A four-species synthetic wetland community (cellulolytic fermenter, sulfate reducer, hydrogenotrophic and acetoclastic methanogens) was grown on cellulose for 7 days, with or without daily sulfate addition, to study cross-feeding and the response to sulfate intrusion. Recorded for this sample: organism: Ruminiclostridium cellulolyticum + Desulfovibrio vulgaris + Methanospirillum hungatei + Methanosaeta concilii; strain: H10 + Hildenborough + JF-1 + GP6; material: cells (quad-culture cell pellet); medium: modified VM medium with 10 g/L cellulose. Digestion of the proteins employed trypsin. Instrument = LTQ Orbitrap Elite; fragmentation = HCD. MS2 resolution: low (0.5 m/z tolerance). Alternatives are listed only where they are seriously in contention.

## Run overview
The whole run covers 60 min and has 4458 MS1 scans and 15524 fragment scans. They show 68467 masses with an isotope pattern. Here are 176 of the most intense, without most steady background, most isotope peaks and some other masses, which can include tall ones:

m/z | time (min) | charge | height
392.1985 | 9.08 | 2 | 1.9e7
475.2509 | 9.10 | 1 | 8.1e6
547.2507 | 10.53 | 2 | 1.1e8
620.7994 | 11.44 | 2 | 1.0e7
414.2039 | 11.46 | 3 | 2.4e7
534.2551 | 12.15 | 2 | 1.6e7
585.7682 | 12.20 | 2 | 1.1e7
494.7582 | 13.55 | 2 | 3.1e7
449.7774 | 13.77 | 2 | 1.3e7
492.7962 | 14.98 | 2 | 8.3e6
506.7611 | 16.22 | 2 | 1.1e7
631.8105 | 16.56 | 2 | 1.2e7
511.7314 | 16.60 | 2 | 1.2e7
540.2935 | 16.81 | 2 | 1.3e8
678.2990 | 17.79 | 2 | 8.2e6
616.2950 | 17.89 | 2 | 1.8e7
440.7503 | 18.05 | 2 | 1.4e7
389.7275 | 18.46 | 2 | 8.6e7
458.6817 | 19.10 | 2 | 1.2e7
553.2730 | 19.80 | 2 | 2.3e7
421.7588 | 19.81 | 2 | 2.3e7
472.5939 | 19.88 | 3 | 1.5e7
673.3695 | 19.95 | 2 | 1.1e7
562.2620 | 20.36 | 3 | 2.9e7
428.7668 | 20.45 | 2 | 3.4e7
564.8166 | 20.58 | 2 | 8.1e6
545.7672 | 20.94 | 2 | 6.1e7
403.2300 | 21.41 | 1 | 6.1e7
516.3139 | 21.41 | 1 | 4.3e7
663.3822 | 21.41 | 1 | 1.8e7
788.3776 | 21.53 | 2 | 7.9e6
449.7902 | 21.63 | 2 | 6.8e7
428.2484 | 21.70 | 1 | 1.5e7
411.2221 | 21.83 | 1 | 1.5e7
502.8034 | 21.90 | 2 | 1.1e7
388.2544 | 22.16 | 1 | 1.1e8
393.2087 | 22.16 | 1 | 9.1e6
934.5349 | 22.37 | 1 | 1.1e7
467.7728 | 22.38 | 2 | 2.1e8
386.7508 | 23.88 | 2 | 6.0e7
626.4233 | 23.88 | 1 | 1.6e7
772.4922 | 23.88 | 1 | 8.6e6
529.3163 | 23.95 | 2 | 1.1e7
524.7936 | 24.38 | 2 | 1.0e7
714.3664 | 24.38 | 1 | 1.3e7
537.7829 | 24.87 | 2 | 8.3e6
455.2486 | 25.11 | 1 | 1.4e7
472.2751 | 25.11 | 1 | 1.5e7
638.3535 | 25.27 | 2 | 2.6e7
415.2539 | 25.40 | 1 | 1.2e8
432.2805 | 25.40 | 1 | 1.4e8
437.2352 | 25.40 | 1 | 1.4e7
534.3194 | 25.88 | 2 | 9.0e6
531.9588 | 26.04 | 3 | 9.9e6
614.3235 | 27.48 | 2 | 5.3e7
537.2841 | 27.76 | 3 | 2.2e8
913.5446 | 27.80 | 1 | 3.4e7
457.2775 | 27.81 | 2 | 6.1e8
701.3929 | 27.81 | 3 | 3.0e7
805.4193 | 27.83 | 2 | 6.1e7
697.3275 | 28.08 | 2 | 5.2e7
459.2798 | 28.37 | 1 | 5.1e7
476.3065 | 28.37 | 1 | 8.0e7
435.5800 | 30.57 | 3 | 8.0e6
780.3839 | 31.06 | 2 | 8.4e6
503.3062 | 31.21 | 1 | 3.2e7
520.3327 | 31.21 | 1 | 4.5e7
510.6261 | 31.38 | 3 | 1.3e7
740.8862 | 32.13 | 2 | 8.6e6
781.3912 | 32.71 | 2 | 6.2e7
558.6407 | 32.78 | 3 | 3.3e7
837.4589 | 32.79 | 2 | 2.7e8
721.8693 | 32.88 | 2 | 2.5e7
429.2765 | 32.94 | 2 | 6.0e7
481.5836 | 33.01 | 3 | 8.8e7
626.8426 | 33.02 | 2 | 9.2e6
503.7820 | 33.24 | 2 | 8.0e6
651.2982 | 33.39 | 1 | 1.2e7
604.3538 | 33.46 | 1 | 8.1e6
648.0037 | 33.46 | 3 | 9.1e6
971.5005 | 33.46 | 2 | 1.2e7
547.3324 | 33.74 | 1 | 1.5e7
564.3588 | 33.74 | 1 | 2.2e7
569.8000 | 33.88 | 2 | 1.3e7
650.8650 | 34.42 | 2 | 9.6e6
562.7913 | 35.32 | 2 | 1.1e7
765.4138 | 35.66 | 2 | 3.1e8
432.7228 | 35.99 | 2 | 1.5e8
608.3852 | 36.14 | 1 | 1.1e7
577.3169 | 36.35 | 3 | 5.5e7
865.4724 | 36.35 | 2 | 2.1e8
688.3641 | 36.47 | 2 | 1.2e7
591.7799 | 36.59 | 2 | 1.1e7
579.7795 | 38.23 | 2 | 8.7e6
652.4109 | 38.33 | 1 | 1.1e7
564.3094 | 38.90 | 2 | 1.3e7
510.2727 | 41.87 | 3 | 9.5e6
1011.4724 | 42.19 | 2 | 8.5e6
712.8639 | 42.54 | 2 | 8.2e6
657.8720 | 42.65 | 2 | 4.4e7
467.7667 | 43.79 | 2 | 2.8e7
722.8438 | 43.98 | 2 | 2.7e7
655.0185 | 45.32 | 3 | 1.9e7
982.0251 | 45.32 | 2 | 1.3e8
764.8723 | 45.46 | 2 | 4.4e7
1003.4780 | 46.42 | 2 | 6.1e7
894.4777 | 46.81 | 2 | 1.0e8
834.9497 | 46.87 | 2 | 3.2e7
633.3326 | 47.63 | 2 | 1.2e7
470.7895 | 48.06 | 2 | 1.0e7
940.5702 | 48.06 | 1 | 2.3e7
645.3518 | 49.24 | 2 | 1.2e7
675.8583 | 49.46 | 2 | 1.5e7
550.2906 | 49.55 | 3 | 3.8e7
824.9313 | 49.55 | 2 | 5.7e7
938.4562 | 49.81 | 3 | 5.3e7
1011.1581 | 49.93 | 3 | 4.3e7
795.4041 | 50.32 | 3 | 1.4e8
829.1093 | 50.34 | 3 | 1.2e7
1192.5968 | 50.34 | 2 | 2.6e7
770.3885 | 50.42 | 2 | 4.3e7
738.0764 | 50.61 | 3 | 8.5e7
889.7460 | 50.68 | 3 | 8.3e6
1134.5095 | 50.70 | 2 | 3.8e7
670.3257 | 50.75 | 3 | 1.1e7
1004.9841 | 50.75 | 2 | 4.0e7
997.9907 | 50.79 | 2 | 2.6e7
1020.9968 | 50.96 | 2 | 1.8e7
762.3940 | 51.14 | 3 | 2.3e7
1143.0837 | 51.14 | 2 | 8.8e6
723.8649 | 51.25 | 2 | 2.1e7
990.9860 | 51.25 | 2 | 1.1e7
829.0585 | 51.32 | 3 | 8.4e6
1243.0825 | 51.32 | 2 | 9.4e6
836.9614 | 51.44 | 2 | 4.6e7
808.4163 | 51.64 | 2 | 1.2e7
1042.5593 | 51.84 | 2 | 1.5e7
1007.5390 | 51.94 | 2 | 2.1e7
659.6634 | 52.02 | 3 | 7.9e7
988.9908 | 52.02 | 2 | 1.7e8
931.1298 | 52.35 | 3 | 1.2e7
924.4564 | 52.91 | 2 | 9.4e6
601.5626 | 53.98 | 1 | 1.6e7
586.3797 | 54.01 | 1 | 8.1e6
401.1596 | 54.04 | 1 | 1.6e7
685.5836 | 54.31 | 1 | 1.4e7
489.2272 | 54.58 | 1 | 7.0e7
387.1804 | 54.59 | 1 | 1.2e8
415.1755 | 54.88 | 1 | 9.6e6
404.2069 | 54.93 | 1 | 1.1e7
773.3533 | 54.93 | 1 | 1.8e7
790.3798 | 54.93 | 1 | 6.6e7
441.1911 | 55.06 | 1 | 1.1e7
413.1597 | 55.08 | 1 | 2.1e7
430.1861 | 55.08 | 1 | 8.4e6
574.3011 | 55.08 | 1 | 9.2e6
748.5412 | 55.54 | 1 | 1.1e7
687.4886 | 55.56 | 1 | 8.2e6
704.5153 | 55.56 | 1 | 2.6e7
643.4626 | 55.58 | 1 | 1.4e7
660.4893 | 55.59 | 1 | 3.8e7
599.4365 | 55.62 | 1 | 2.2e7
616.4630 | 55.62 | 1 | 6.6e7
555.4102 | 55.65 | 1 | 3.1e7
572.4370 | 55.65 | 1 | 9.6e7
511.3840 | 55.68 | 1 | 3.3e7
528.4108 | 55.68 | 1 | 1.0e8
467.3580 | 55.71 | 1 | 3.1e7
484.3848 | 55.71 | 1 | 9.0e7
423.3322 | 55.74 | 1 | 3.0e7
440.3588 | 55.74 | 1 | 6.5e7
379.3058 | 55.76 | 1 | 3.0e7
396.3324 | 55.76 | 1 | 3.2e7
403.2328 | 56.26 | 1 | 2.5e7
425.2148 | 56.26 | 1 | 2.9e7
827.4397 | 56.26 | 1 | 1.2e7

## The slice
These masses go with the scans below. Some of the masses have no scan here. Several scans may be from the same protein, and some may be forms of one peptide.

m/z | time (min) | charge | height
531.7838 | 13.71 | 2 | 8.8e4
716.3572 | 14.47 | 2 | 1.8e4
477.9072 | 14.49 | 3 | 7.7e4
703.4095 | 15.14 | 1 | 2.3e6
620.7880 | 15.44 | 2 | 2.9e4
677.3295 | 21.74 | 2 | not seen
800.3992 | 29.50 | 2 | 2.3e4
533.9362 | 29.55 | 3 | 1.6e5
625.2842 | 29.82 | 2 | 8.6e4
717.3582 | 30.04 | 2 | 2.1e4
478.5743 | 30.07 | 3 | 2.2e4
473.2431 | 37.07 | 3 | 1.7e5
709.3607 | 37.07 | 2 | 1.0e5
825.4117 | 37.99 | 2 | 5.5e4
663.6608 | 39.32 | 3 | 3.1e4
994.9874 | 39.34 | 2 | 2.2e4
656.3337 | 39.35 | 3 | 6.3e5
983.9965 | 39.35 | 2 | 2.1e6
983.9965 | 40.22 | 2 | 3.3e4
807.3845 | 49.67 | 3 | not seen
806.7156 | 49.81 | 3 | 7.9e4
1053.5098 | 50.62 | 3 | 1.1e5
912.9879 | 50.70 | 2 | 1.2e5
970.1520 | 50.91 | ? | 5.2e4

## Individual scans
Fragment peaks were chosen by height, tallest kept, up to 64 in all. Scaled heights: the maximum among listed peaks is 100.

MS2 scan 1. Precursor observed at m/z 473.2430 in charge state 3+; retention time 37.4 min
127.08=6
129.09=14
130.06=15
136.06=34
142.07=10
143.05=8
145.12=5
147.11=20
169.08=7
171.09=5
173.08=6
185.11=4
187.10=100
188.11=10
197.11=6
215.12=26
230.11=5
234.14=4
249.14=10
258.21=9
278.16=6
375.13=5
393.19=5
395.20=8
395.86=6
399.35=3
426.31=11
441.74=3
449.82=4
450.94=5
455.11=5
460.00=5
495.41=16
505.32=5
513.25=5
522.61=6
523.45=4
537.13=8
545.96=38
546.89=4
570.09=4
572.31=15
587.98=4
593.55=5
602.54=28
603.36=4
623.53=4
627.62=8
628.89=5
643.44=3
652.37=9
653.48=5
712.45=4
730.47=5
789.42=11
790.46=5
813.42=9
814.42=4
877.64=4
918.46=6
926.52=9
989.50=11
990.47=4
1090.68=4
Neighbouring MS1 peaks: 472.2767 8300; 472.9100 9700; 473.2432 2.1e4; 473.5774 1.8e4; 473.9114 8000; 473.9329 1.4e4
Proposed peptide: DVITAEHFNLMK, very high
From: Adenosylhomocysteinase (ahcY, B8I477)
Matched peaks: a2 at 187.10, y9^2 at 545.96, y10^2 at 602.54, b2 at 215.12, y1 at 147.11, y8^2 at 495.41, y1-17 at 130.06, y1-18 at 129.09, y8 at 989.50, y6 at 789.42, y5 at 652.37, b11-18^2 or b11-17^2 at 627.62, y6^2 at 395.20, y2 at 278.16, y7 at 918.46, b2-18 at 197.11, y4 at 505.32, y6 13C at 790.46, y5 13C at 653.48, y8 13C at 990.47, y9 at 1090.68

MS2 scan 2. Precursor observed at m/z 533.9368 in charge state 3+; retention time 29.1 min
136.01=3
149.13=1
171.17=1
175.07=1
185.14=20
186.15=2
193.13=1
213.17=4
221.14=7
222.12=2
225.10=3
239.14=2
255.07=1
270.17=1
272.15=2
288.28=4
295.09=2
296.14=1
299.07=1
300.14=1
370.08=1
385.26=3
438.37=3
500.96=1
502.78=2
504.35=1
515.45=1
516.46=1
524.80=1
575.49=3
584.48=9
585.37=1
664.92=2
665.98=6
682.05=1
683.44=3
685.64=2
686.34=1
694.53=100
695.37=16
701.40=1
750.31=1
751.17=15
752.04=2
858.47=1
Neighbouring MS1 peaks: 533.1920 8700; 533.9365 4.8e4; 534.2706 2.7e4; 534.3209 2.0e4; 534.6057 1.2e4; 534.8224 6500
Proposed peptide: VIGYYEANDRFPR, very high
From: Transcriptional regulator, XRE family (Ccel_2256, B8I4U2)
Matched peaks: y11^2 at 694.53, a2 at 185.14, y12^2 at 751.17, y9^2 at 584.48, y10^2 at 665.98, b2 at 213.17, y4^2 at 288.28, imm(Y) at 136.01, b11^2 at 664.92

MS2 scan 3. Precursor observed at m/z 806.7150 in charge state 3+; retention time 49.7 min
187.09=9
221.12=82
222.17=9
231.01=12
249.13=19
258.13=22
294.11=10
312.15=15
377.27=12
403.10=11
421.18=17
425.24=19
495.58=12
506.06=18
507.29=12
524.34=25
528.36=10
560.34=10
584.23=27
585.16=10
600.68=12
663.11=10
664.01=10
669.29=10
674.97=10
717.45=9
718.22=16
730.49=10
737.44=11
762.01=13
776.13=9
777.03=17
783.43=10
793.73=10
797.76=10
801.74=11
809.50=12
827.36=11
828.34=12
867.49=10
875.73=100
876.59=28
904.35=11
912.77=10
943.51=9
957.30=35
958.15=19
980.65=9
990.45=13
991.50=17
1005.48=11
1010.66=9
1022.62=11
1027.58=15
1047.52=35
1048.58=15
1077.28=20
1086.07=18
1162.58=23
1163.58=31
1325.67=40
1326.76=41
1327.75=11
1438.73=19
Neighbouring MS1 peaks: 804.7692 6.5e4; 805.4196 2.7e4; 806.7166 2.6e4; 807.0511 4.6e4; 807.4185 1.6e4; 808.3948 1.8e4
Proposed peptide: TFQEYPTLIYDGPYSDHMLK, very high
From: Germination protein YpeB (Ccel_0036, B8I3U7)
Matched peaks: y15^2 at 875.73, a2 at 221.12, y11 13C at 1326.76, y11 at 1325.67, y16^2 at 957.30, y9 at 1047.52, y15^3 at 584.23, y9^2 at 524.34, y10 at 1162.58, b2 at 249.13, y12 at 1438.73, y9 13C at 1048.58, y8 at 990.45, b3 at 377.27, b17-18^2 at 1005.48, b7 at 867.49, b5 at 669.29, y6 at 730.49, y4 at 528.36, b8 at 980.65

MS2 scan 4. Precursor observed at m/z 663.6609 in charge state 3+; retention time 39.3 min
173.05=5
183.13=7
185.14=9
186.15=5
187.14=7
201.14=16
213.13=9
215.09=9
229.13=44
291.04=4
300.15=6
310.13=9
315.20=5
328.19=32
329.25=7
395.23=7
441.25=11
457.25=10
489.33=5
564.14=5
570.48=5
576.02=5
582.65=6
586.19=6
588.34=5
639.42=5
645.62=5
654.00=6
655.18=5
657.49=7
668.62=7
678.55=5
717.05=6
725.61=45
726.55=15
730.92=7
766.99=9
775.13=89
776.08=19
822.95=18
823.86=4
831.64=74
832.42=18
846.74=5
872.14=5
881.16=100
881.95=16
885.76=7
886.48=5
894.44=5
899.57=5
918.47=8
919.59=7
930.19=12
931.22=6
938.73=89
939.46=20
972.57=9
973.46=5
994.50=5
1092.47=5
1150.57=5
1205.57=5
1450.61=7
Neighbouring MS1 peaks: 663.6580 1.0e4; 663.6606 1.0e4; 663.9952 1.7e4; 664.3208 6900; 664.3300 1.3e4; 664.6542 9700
Proposed peptide: no peptide assigned

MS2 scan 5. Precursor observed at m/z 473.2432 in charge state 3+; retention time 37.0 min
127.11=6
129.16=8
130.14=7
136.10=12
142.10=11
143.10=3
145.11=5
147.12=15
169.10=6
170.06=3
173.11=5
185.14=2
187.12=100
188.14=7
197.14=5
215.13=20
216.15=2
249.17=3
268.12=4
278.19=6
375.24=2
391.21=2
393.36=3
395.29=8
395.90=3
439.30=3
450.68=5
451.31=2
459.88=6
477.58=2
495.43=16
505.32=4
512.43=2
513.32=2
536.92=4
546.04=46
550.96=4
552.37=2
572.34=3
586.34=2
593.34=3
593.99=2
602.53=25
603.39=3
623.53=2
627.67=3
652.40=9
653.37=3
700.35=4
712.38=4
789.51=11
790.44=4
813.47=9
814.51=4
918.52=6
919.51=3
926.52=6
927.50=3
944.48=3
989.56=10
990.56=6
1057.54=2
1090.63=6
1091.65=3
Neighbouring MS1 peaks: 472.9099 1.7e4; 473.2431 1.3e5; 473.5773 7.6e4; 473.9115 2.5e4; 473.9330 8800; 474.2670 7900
Same precursor as scan 1 and at about the same time. The peaks in common include scan 1's y6, y6^2, y7, y8, y8^2, y9, y9^2 and y10^2.
Proposed peptide: DVITAEHFNLMK, very high
From: Adenosylhomocysteinase (ahcY, B8I477)
Matched peaks: a2 at 187.12, y9^2 at 546.04, y10^2 at 602.53, b2 at 215.13, y8^2 at 495.43, y1 at 147.12, y6 at 789.51, y8 at 989.56, y5 at 652.40, y1-18 at 129.16, y6^2 at 395.29, y7 at 918.52, y8 13C at 990.56, y2 at 278.19, y7^2 at 459.88, y9 at 1090.63, b2-18 at 197.14, y6 13C at 790.44, y4 at 505.32, y5 13C at 653.37, y9 13C at 1091.65, y7 13C at 919.51, y3 at 391.21

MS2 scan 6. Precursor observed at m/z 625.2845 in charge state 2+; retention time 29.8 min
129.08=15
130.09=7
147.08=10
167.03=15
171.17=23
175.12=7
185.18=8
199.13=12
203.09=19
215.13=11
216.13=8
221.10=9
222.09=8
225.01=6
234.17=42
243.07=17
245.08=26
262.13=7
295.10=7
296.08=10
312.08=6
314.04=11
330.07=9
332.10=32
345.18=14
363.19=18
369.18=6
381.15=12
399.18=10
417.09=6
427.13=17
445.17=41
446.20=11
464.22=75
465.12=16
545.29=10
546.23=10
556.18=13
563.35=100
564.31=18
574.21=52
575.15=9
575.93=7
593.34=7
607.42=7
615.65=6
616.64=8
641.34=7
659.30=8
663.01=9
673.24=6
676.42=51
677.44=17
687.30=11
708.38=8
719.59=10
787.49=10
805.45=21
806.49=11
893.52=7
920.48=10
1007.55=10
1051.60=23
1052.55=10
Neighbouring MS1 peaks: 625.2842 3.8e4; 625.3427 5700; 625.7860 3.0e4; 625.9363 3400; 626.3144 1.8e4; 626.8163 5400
Proposed peptide: (pyro)-QMSDEIVTESK, very high
From: Transcriptional regulator, XRE family (Ccel_2256, B8I4U2)
Matched peaks: y5 at 563.35, y4 at 464.22, b5 at 574.21, y6 at 676.42, y2 at 234.17, b4 at 445.17, y7 at 805.45, y3 at 363.19, y5 13C at 564.31, b2 at 243.07, y6 13C at 677.44, b4-18 at 427.13, y4 13C at 465.12, y1-18 at 129.08, y3-18 at 345.18, b5-18 at 556.18, b6 at 687.30, a2 at 215.13, b4 13C at 446.20, y7 13C at 806.49, y5-18 at 545.29, y8 at 920.48, y9 at 1007.55, y1 at 147.08, y7-18 at 787.49, b5 13C at 575.15, b3 at 330.07, a4 at 417.09, b2-18 at 225.01, b3-18 at 312.08

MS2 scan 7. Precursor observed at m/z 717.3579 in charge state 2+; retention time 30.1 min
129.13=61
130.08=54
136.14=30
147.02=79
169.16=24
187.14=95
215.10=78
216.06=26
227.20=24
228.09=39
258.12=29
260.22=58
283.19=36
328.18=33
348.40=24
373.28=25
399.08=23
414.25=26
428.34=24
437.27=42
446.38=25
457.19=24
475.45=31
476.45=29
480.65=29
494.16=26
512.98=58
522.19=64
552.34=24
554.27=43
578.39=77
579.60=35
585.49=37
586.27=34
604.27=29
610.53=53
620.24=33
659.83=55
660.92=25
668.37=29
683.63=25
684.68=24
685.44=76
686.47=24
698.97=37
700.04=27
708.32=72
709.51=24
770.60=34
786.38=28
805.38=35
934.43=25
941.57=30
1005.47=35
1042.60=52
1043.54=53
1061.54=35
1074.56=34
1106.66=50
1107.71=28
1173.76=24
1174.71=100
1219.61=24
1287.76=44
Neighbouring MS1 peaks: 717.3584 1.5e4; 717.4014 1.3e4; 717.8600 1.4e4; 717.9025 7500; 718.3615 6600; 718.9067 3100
Against scan 5, this peptide measures about 15.99 Da heavier. Recurring here: that scan's b2 and y1. Shifted by that mass: scan 5's y5 to 668.37, y6 to 805.38, y7 to 934.43, y8 to 1005.47, y9 to 1106.66.
Proposed peptide: DVITAEHFNLM(ox)K, very high
From: Adenosylhomocysteinase (ahcY, B8I477)
Matched peaks: a2 at 187.14, y1 at 147.02, b2 at 215.10, prec-18^2 at 708.32, y1-18 at 129.13, y11^2 at 659.83, y10^2 at 610.53, y9 at 1106.66, b11 at 1287.76, y8 at 1005.47, y6 at 805.38, b3 at 328.18, y5 at 668.37, y9 13C at 1107.71, y7 at 934.43, y10 at 1219.61, b8^2 at 457.19

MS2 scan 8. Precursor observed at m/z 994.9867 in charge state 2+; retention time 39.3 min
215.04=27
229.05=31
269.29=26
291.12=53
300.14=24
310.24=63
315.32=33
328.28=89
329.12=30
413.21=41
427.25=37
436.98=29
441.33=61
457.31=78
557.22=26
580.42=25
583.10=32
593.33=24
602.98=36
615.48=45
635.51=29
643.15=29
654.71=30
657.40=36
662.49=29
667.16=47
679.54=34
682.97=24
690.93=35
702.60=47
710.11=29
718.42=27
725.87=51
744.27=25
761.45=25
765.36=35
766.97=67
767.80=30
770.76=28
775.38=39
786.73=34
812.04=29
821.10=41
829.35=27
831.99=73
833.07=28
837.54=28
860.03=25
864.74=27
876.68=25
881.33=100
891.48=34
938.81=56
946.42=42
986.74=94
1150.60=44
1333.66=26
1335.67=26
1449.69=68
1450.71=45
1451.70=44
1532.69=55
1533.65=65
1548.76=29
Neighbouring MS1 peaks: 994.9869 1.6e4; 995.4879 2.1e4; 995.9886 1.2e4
Proposed peptide: IDVLVNNAGVSNNAEFYK and a sodium ion in place of a proton (+21.982 Da), position not fixed by the fragments, high
From: Short-chain dehydrogenase/reductase SDR (Ccel_0911, B8I8P9)
Matched peaks: y16^2 at 881.33, b3 at 328.28, y3 at 457.31, y13 at 1449.69, b15 13C at 1533.65, y2 at 310.24, b4 at 441.33, y17^2 at 938.81, b15 at 1532.69, y13 13C at 1450.71, y10 at 1150.60, y5 at 679.54, b2 at 229.05, y14 at 1548.76, y12 at 1335.67, a3 at 300.14

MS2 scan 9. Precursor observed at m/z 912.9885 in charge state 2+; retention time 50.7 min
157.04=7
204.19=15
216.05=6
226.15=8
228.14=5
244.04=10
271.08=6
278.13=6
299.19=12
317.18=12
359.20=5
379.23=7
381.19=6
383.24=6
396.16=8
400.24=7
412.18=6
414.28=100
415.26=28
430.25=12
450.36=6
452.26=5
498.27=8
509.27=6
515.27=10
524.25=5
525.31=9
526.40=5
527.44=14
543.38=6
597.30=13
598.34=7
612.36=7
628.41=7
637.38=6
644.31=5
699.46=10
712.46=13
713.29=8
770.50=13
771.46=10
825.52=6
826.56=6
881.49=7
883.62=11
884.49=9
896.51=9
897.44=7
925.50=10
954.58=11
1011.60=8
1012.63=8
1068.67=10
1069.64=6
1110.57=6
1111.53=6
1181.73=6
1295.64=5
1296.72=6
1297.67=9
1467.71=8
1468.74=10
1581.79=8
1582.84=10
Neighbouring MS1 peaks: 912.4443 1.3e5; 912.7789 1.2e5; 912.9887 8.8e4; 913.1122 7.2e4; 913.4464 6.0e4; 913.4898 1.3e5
Proposed peptide: GVNQ(deam)DELNALAATIPLGK, high; or GVN(deam)QDELNALAATIPLGK, very low
From: Short-chain dehydrogenase/reductase SDR (Ccel_0911, B8I8P9)
Matched peaks (first sequence): y4 at 414.28, y4 13C at 415.26, y2 at 204.19, y5 at 527.44, y8 at 770.50, y3-18 at 299.19, y3 at 317.18, y9 at 883.62, y10 at 954.58, y7 at 699.46, b5 at 515.27, b9-17 at 925.50, y11 at 1068.67, b5-17 at 498.27, b2 at 157.04, b4 at 400.24, y6 at 628.41, y11 13C at 1069.64, b3 at 271.08, b4-17 at 383.24, y12 at 1181.73, y5-18 at 509.27, b6 at 644.31

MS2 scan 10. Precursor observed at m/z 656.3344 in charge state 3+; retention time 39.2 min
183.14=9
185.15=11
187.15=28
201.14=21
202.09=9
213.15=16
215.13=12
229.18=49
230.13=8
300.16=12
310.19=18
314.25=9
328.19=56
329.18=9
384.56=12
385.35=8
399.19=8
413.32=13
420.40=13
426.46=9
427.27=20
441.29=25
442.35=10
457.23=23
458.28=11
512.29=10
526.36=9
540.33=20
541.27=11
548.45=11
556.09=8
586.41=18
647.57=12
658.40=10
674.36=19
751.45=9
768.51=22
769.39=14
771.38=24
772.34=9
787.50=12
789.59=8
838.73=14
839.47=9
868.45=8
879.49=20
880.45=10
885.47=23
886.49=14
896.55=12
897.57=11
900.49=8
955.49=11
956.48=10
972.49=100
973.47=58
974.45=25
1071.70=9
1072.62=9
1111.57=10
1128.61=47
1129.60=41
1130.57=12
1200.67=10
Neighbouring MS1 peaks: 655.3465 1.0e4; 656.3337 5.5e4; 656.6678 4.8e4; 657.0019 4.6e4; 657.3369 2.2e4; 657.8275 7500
Compared with scan 8, this peptide measures about 21.98 Da lighter. Shared peaks include scan 8's b2, b3, b4, y2 and y3. Shifted by that mass: that scan's y10 to 1128.61.
Proposed peptide: IDVLVNNAGVSNNAEFYK, very high
From: Short-chain dehydrogenase/reductase SDR (Ccel_0911, B8I8P9)
Matched peaks: y8 at 972.49, y8 13C at 973.47, b3 at 328.19, b2 at 229.18, y10 at 1128.61, y10 13C at 1129.60, b4 at 441.29, y6 at 771.38, y3 at 457.23, y7 at 885.47, b7 at 768.51, a2 at 201.14, b5 at 540.33, y4 at 586.41, y2 at 310.19, y7 13C at 886.49, b7 13C at 769.39, a4 at 413.32, b9 at 896.55, a3 at 300.16, y8-17 at 955.49, y10-17 at 1111.57, b4 13C at 442.35, b7-17 at 751.45, y6 13C at 772.34, b8 at 839.47, y7-17 at 868.45

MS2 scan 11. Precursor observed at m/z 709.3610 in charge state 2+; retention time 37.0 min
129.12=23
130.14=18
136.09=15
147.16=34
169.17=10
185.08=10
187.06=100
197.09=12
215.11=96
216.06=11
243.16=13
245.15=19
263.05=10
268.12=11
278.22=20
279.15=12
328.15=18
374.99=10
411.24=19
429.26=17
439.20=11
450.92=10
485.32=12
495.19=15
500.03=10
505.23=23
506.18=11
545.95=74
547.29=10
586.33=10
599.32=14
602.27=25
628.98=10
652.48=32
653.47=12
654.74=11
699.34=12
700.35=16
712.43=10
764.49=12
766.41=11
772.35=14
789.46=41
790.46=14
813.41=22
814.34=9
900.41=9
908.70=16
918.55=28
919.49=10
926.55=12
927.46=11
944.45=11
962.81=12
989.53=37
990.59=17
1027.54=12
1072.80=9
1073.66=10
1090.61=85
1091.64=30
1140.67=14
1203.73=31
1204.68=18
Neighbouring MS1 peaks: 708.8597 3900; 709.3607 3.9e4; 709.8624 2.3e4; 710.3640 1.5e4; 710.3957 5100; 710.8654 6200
The same neutral mass as scan 1, in a different charge state and at about the same time. The peaks in common include scan 1's y2, y4, y5, y6, y7, y8, y9 and y9^2.
Proposed peptide: DVITAEHFNLMK, very high
From: Adenosylhomocysteinase (ahcY, B8I477)
Matched peaks: a2 at 187.06, b2 at 215.11, y9 at 1090.61, y9^2 at 545.95, y6 at 789.46, y8 at 989.53, y1 at 147.16, y5 at 652.48, y10 at 1203.73, y9 13C at 1091.64, y7 at 918.55, y1-18 at 129.12, y4 at 505.23, y2 at 278.22, b4-18 at 411.24, y10 13C at 1204.68, b3 at 328.15, b4 at 429.26, y8 13C at 990.59, prec-18^2 at 700.35, y6 13C at 790.46, b10 at 1140.67, b2-18 at 197.09, y5 13C at 653.47, b9 at 1027.54, b7 at 766.41, y7 13C at 919.49

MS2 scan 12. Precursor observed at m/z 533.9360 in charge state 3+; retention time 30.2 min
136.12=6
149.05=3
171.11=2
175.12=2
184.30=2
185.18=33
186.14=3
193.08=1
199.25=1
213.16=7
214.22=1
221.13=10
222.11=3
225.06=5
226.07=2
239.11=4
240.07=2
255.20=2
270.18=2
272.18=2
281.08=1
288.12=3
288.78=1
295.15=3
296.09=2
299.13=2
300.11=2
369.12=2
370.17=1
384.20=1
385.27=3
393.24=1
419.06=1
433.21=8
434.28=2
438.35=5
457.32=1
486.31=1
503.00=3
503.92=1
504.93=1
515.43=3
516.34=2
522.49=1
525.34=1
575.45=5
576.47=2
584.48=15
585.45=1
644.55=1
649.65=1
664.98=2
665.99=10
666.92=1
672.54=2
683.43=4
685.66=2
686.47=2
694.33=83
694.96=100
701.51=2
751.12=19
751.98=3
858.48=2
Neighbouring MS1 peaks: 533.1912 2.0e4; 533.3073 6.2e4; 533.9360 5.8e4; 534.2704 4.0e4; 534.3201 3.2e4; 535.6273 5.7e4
The same precursor as scan 2. The peaks in common include that scan's b2, b11^2, y9^2, y10^2, y11^2 and y12^2.
Proposed peptide: VIGYYEANDRFPR, very high
From: Transcriptional regulator, XRE family (Ccel_2256, B8I4U2)
Matched peaks: y11^2 at 694.33, a2 at 185.18, y12^2 at 751.12, y9^2 at 584.48, y10^2 at 665.99, b4 at 433.21, b2 at 213.16, imm(Y) at 136.12, y8^2 at 503.00, b11^2 at 664.98, b3 at 270.18, b4 13C at 434.28

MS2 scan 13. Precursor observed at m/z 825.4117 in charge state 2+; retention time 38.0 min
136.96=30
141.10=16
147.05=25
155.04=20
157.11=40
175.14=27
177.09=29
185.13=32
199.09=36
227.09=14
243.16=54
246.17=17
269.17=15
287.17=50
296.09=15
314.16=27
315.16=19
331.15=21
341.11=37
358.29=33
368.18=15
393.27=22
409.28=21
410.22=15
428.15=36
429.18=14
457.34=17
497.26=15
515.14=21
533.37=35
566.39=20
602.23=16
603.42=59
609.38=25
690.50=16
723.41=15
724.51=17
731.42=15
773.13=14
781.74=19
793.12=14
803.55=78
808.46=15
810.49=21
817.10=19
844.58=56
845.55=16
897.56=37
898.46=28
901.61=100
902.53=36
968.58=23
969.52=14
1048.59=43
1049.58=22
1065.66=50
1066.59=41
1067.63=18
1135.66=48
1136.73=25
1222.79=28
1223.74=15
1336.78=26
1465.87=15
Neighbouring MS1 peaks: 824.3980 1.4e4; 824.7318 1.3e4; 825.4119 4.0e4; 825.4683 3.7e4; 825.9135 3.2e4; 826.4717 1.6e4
Proposed peptide: SPENSSFGPGSPLFVK, very high
From: Carbohydrate binding family 6 (Ccel_3240, B8I0X3)
Matched peaks: y9 at 901.61, y5 at 603.42, y8 at 844.58, y11 at 1135.66, y10 at 1048.59, a2 at 157.11, b4 at 428.15, y9 13C at 902.53, b2 at 185.13, y12 at 1222.79, b3 at 314.16, y13 at 1336.78, y1 at 147.05, y11 13C at 1136.73, y10 13C at 1049.58, y3 at 393.27, b5 at 515.14, y2 at 246.17, y14-18^2 at 724.51, y8 13C at 845.55, y6 at 690.50, b6 at 602.23, y14 at 1465.87, b5-18 at 497.26, y12 13C at 1223.74, b3-18 at 296.09, b7-18 at 731.42, b4 13C at 429.18

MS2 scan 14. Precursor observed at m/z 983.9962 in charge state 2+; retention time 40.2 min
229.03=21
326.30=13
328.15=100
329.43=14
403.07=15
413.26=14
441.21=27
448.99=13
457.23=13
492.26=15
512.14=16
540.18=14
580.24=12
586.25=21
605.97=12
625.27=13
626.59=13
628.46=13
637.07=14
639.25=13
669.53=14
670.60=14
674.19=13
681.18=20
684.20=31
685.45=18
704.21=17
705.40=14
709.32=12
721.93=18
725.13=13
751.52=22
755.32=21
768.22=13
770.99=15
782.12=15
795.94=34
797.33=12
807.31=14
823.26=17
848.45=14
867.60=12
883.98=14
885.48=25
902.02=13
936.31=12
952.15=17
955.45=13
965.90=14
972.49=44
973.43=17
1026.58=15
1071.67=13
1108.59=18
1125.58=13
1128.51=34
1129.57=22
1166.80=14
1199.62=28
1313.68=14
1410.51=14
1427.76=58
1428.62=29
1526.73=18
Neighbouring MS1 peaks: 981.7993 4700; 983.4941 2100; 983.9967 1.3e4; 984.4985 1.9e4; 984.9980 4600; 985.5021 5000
Same neutral mass as scan 10, in a different charge state. Shared peaks include that scan's b4, b5, b7, y3, y4, y7, y8 and y10.
Proposed peptide: IDVLVNNAGVSNNAEFYK, very high
From: Short-chain dehydrogenase/reductase SDR (Ccel_0911, B8I8P9)
Matched peaks: b3 at 328.15, y13 at 1427.76, y8 at 972.49, y10 at 1128.51, y13 13C at 1428.62, y11 at 1199.62, b4 at 441.21, y7 at 885.48, y10 13C at 1129.57, b7-17 at 751.52, b2 at 229.03, y4 at 586.25, y14 at 1526.73, y8 13C at 973.43, y12 at 1313.68, a4 at 413.26, b5 at 540.18, y9 at 1071.67, y8-17 at 955.45, y5-18 at 639.25, y3 at 457.23, b7 at 768.22

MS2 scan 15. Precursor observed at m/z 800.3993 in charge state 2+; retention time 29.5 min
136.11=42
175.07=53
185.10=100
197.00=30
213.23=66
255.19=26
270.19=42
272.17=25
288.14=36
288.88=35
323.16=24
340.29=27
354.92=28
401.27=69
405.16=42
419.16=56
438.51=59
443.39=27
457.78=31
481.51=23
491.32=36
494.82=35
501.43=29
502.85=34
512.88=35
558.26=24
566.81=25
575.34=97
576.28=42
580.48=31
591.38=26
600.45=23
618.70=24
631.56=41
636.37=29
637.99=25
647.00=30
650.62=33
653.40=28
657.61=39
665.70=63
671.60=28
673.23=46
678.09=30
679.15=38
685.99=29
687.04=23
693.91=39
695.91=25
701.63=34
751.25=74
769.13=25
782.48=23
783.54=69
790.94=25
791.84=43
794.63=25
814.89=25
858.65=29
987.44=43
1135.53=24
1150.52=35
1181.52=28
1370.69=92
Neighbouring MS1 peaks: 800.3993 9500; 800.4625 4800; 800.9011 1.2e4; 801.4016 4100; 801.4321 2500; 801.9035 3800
The same neutral mass as scan 12, in a different charge state. Recurring here: that scan's b2, b3 and y8^2.
Proposed peptide: VIGYYEANDRFPR, very high
From: Transcriptional regulator, XRE family (Ccel_2256, B8I4U2)
Matched peaks: a2 at 185.10, y4 at 575.34, y3-18 at 401.27, b2 at 213.23, y7^2 at 438.51, y3 at 419.16, y1 at 175.07, b3 at 270.19, y4 13C at 576.28, imm(Y) at 136.11, y8^2 at 502.85, b10 at 1181.52, b10^2 at 591.38, y2-17 at 255.19, y2 at 272.17, y4-17 at 558.26

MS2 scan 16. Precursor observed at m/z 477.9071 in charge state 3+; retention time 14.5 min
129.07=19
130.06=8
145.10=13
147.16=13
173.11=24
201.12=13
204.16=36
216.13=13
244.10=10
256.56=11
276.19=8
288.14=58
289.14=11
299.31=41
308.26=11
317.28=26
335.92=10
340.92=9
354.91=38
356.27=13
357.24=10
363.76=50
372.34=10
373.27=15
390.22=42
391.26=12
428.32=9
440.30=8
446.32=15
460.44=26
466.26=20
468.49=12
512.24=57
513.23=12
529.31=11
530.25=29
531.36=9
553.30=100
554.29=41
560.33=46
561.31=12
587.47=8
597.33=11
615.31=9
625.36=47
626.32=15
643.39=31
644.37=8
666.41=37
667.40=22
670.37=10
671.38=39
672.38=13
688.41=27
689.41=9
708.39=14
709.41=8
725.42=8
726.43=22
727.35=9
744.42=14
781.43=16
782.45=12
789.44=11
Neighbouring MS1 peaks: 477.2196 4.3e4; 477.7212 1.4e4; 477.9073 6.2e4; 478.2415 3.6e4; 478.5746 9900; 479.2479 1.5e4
Proposed peptide: EERDITQNELGK, very high
From: Transcriptional regulator, XRE family (Ccel_2256, B8I4U2)
Matched peaks: b4-18 at 512.24, b6-18^2 at 363.76, b5-18 at 625.36, y5 at 560.33, y3-18 at 299.31, y2 at 204.16, b5 or b11^2 at 643.39, b4 at 530.25, y6 at 688.41, y3 at 317.28, y4 at 446.32, b6 at 744.42, y1 at 147.16, y5 13C at 561.31, y7 at 789.44, b4 13C at 531.36, y6 13C at 689.41, y10^2 at 587.47

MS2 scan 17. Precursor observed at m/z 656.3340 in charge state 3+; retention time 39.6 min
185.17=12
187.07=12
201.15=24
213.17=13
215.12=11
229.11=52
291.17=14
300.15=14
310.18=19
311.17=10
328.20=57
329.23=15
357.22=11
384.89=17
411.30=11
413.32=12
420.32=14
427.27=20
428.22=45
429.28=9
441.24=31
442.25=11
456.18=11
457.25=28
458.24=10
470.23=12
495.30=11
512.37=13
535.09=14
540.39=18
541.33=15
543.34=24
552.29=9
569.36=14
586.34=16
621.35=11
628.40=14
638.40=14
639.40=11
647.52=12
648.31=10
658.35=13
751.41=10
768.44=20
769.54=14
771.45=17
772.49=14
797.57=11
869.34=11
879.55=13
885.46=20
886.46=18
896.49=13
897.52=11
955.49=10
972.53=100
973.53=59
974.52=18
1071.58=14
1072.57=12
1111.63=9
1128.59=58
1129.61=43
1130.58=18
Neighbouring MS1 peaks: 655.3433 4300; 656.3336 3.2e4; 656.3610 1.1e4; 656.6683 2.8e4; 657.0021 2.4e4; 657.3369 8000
Same precursor as scan 10 and at about the same time. The peaks in common include scan 10's b9, y2, y3, y4, y6, y7, y8 and y10.
Proposed peptide: IDVLVNNAGVSNNAEFYK, very high
From: Short-chain dehydrogenase/reductase SDR (Ccel_0911, B8I8P9)
Matched peaks: y8 at 972.53, y8 13C at 973.53, y10 at 1128.59, b3 at 328.20, b2 at 229.11, y10 13C at 1129.61, b4 at 441.24, y3 at 457.25, a2 at 201.15, y7 at 885.46, b7 at 768.44, y2 at 310.18, b5 at 540.39, y6 at 771.45, y4 at 586.34, a3 at 300.15, y9 at 1071.58, a5 at 512.37, b9 at 896.49, a4 at 413.32, y9 13C at 1072.57, b4 13C at 442.25, y8-17 at 955.49, b7-17 at 751.41, y3 13C at 458.24

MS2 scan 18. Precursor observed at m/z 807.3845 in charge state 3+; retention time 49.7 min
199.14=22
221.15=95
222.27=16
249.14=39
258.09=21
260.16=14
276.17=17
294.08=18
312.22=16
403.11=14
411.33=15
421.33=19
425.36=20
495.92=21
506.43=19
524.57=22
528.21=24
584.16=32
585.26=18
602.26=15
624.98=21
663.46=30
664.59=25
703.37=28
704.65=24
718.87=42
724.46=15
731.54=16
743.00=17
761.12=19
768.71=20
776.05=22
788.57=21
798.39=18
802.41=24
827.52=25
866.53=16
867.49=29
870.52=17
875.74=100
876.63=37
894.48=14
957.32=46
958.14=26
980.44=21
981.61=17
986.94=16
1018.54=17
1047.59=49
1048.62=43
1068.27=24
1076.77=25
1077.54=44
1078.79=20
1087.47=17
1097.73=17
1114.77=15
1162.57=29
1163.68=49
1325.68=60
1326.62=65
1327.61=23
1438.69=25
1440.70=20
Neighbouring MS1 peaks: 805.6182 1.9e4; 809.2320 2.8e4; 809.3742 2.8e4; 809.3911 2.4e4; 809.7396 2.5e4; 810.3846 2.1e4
Proposed peptide: TFQEYPTLIYDGPYSDHMLK picked at isotope +2, very high
From: Germination protein YpeB (Ccel_0036, B8I3U7)
Matched peaks: y15^2 at 875.74, a2 at 221.15, y11 at 1325.68, y9 at 1047.59, y16^2 at 957.32, b2 at 249.14, y15^3 at 584.16, y11^2 at 663.46, b7 at 867.49, y10 at 1162.57, y12 at 1438.69, y4 at 528.21, y9^2 at 524.57, b8 at 980.44, y8^2 at 495.92, b4 at 506.43, y15-18^2 at 866.53, y2 at 260.16

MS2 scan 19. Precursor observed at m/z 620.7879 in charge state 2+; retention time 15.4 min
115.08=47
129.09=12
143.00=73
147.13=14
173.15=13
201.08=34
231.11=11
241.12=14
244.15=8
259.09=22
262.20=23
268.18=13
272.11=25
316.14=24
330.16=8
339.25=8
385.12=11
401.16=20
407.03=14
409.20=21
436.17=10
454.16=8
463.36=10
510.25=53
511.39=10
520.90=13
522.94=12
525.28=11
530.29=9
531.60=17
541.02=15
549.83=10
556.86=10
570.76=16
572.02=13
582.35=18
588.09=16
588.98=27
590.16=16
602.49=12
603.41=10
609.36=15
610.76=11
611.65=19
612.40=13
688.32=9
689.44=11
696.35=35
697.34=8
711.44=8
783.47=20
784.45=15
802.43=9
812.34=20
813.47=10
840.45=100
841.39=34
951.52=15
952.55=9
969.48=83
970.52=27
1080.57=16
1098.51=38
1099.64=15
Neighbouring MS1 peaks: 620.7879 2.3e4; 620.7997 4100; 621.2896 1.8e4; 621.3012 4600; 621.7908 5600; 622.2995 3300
Proposed peptide: AAEEGSSVTFDK, very high
From: Large ribosomal subunit protein bL21 (rplU, B8I176)
Matched peaks: y8 at 840.45, y9 at 969.48, b2 at 143.00, y4 at 510.25, a2 at 115.08, y10 at 1098.51, y6 at 696.35, y8 13C at 841.39, y9 13C at 970.52, b3 at 272.11, y2 at 262.20, y3 at 409.20, b4 at 401.16, y7 at 783.47, prec-18^2 at 611.65, y10 13C at 1099.64, y5 at 609.36, y1 at 147.13, y1-18 at 129.09, y10^2 at 549.83, y4 13C at 511.39, a3 or y2-18 at 244.15, y6 13C at 697.34

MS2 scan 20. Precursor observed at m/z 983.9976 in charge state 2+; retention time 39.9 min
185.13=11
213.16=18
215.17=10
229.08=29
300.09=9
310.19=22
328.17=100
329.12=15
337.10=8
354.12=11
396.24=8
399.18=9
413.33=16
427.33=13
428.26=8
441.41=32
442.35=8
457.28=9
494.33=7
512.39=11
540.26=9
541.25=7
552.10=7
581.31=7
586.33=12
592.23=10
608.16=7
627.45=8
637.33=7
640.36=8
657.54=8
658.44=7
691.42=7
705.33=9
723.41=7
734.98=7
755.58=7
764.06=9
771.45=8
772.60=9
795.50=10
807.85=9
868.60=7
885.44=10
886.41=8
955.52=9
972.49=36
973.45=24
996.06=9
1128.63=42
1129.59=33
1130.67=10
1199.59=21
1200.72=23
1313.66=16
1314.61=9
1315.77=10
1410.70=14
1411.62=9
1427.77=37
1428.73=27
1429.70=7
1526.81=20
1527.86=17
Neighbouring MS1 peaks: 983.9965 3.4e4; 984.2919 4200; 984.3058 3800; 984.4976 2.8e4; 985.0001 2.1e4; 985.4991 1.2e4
Same neutral mass as scan 17, in a different charge state and at about the same time. Shared peaks include that scan's b4, b5, y3, y4, y6, y7, y8 and y10.
Proposed peptide: IDVLVNNAGVSNNAEFYK, very high
From: Short-chain dehydrogenase/reductase SDR (Ccel_0911, B8I8P9)
Matched peaks: b3 at 328.17, y10 at 1128.63, y13 at 1427.77, y8 at 972.49, y10 13C at 1129.59, b4 at 441.41, b2 at 229.08, y13 13C at 1428.73, y8 13C at 973.45, y2 or b3-18 at 310.19, y11 at 1199.59, y14 at 1526.81, y14 13C at 1527.86, y12 at 1313.66, a4 at 413.33, y13-17 at 1410.70, y4 at 586.33, a5 at 512.39, y7 at 885.44, y12 13C at 1314.61, y14^2 at 764.06, y13-18^2 at 705.33, b5 at 540.26, a3 at 300.09, y3 at 457.28, y13-17 13C at 1411.62, y8-17 at 955.52, y6 at 771.45, y5-17 at 640.36, b4 13C at 442.35, b6-17 at 637.33

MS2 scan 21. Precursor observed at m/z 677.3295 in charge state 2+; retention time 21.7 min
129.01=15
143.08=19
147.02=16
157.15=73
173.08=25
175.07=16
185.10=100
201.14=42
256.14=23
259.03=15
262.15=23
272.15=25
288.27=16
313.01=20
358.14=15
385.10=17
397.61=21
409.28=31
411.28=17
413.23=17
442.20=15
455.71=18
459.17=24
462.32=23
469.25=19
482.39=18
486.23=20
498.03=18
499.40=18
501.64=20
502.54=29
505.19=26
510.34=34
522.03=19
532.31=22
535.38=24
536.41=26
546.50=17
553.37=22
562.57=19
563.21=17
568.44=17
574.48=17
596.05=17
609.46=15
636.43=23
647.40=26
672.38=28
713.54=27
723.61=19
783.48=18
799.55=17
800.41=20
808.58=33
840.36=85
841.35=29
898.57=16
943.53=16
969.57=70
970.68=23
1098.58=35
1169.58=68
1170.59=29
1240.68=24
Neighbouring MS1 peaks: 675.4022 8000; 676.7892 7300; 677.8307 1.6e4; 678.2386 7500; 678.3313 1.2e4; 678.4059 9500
Against scan 19, this peptide measures about 113.08 Da heavier. The peaks in common include that scan's y2, y3, y4, y5, y7, y8, y9 and y10. Moved by the same mass: scan 19's b2 to 256.14 (b3 here).
Proposed peptide: LAAEEGSSVTFDK, very high
From: Large ribosomal subunit protein bL21 (rplU, B8I176)
Matched peaks: b2 at 185.10, y8 at 840.36, a2 at 157.15, y9 at 969.57, y11 at 1169.58, y10 at 1098.58, y4 at 510.34, y3 at 409.28, y11 13C at 1170.59, y8 13C at 841.35, y12 at 1240.68, y9 13C at 970.68, y2 at 262.15, b3 at 256.14, b6-18 at 553.37, a5 at 486.23, y7 at 783.48, y5 at 609.46

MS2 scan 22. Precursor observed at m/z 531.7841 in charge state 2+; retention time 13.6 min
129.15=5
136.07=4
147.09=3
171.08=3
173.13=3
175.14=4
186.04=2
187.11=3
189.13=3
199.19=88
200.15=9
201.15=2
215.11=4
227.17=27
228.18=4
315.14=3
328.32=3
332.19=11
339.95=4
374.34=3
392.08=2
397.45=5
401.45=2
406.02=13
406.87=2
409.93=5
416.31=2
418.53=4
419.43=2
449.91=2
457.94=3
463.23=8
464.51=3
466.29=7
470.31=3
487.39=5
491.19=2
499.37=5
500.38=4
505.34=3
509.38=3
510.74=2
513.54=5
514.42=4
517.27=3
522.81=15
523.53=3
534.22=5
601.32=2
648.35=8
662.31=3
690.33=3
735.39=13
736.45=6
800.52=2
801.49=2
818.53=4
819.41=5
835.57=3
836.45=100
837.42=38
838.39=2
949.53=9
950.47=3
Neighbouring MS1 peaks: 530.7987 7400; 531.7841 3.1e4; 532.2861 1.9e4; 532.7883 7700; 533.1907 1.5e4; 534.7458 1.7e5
Proposed peptide: IITSNAMNAK, very high
From: non-reducing end alpha-L-arabinofuranosidase (Ccel_1255, B8I0N6)
Matched peaks: y8 at 836.45, a2 at 199.19, y8 13C at 837.42, b2 at 227.17, prec-18^2 at 522.81, y7 at 735.39, y3 at 332.19, y9 at 949.53, y6 at 648.35, y4 at 463.23, y7 13C at 736.45, y5 at 534.22, y8-17 at 819.41, y1-18 at 129.15, y9 13C at 950.47, y1 at 147.09, b3 at 328.32, y3-17 at 315.14, y5-17 at 517.27

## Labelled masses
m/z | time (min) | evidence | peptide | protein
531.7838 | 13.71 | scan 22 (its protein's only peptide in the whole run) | IITSNAMNAK | non-reducing end alpha-L-arabinofuranosidase (B8I0N6) (rests on one peptide)
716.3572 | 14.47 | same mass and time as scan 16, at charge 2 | EERDITQNELGK | Transcriptional regulator, XRE family (B8I4U2)
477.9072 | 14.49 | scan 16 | EERDITQNELGK | Transcriptional regulator, XRE family (B8I4U2)
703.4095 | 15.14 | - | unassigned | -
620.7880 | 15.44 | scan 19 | AAEEGSSVTFDK | rplU
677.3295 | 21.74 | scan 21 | LAAEEGSSVTFDK | rplU
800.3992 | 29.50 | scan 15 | VIGYYEANDRFPR | Transcriptional regulator, XRE family (B8I4U2)
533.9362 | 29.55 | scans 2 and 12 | VIGYYEANDRFPR | Transcriptional regulator, XRE family (B8I4U2)
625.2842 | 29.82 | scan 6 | (pyro)-QMSDEIVTESK | Transcriptional regulator, XRE family (B8I4U2)
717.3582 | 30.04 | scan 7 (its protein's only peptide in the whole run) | DVITAEHFNLM(ox)K | ahcY (rests on one peptide)
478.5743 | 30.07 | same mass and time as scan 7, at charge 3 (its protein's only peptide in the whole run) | DVITAEHFNLM(ox)K | ahcY (rests on one peptide)
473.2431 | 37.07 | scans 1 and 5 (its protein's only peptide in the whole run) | DVITAEHFNLMK | ahcY (rests on one peptide)
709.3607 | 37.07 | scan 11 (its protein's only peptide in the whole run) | DVITAEHFNLMK | ahcY (rests on one peptide)
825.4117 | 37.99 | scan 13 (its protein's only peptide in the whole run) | SPENSSFGPGSPLFVK | Carbohydrate binding family 6 (B8I0X3) (rests on one peptide)
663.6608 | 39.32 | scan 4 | unassigned | -
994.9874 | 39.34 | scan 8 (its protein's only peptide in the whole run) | IDVLVNNAGVSNNAEFYK plus a sodium ion in place of a proton (+21.982 Da), site not determined | Short-chain dehydrogenase/reductase SDR (B8I8P9) (rests on one peptide)
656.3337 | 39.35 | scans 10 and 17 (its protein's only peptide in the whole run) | IDVLVNNAGVSNNAEFYK | Short-chain dehydrogenase/reductase SDR (B8I8P9) (rests on one peptide)
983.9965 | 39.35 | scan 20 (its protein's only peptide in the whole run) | IDVLVNNAGVSNNAEFYK | Short-chain dehydrogenase/reductase SDR (B8I8P9) (rests on one peptide)
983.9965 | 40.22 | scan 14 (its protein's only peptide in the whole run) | IDVLVNNAGVSNNAEFYK | Short-chain dehydrogenase/reductase SDR (B8I8P9) (rests on one peptide)
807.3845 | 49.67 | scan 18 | TFQEYPTLIYDGPYSDHMLK picked at isotope +2 | Germination protein YpeB (B8I3U7)
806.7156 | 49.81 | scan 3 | TFQEYPTLIYDGPYSDHMLK | Germination protein YpeB (B8I3U7)
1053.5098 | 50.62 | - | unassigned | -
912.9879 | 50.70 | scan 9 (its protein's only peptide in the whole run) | GVNQ(deam)DELNALAATIPLGK (site uncertain) | Short-chain dehydrogenase/reductase SDR (B8I8P9) (rests on one peptide)
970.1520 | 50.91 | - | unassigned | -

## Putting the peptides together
- Scans 2, 6, 12, 15 and 16: 3 peptides of Transcriptional regulator, XRE family (Ccel_2256, B8I4U2). These scans cover residues 12-23, 31-43 and 70-80 of its 117 residues.
- Scans 8, 9, 10, 14, 17 and 20: 2 peptides of Short-chain dehydrogenase/reductase SDR (Ccel_0911, B8I8P9). These scans cover residues 84-101 and 195-212 of its 246 residues.
- Scans 19 and 21: 2 peptides of Large ribosomal subunit protein bL21 (rplU, B8I176). These scans cover residues 25-37 of its 103 residues.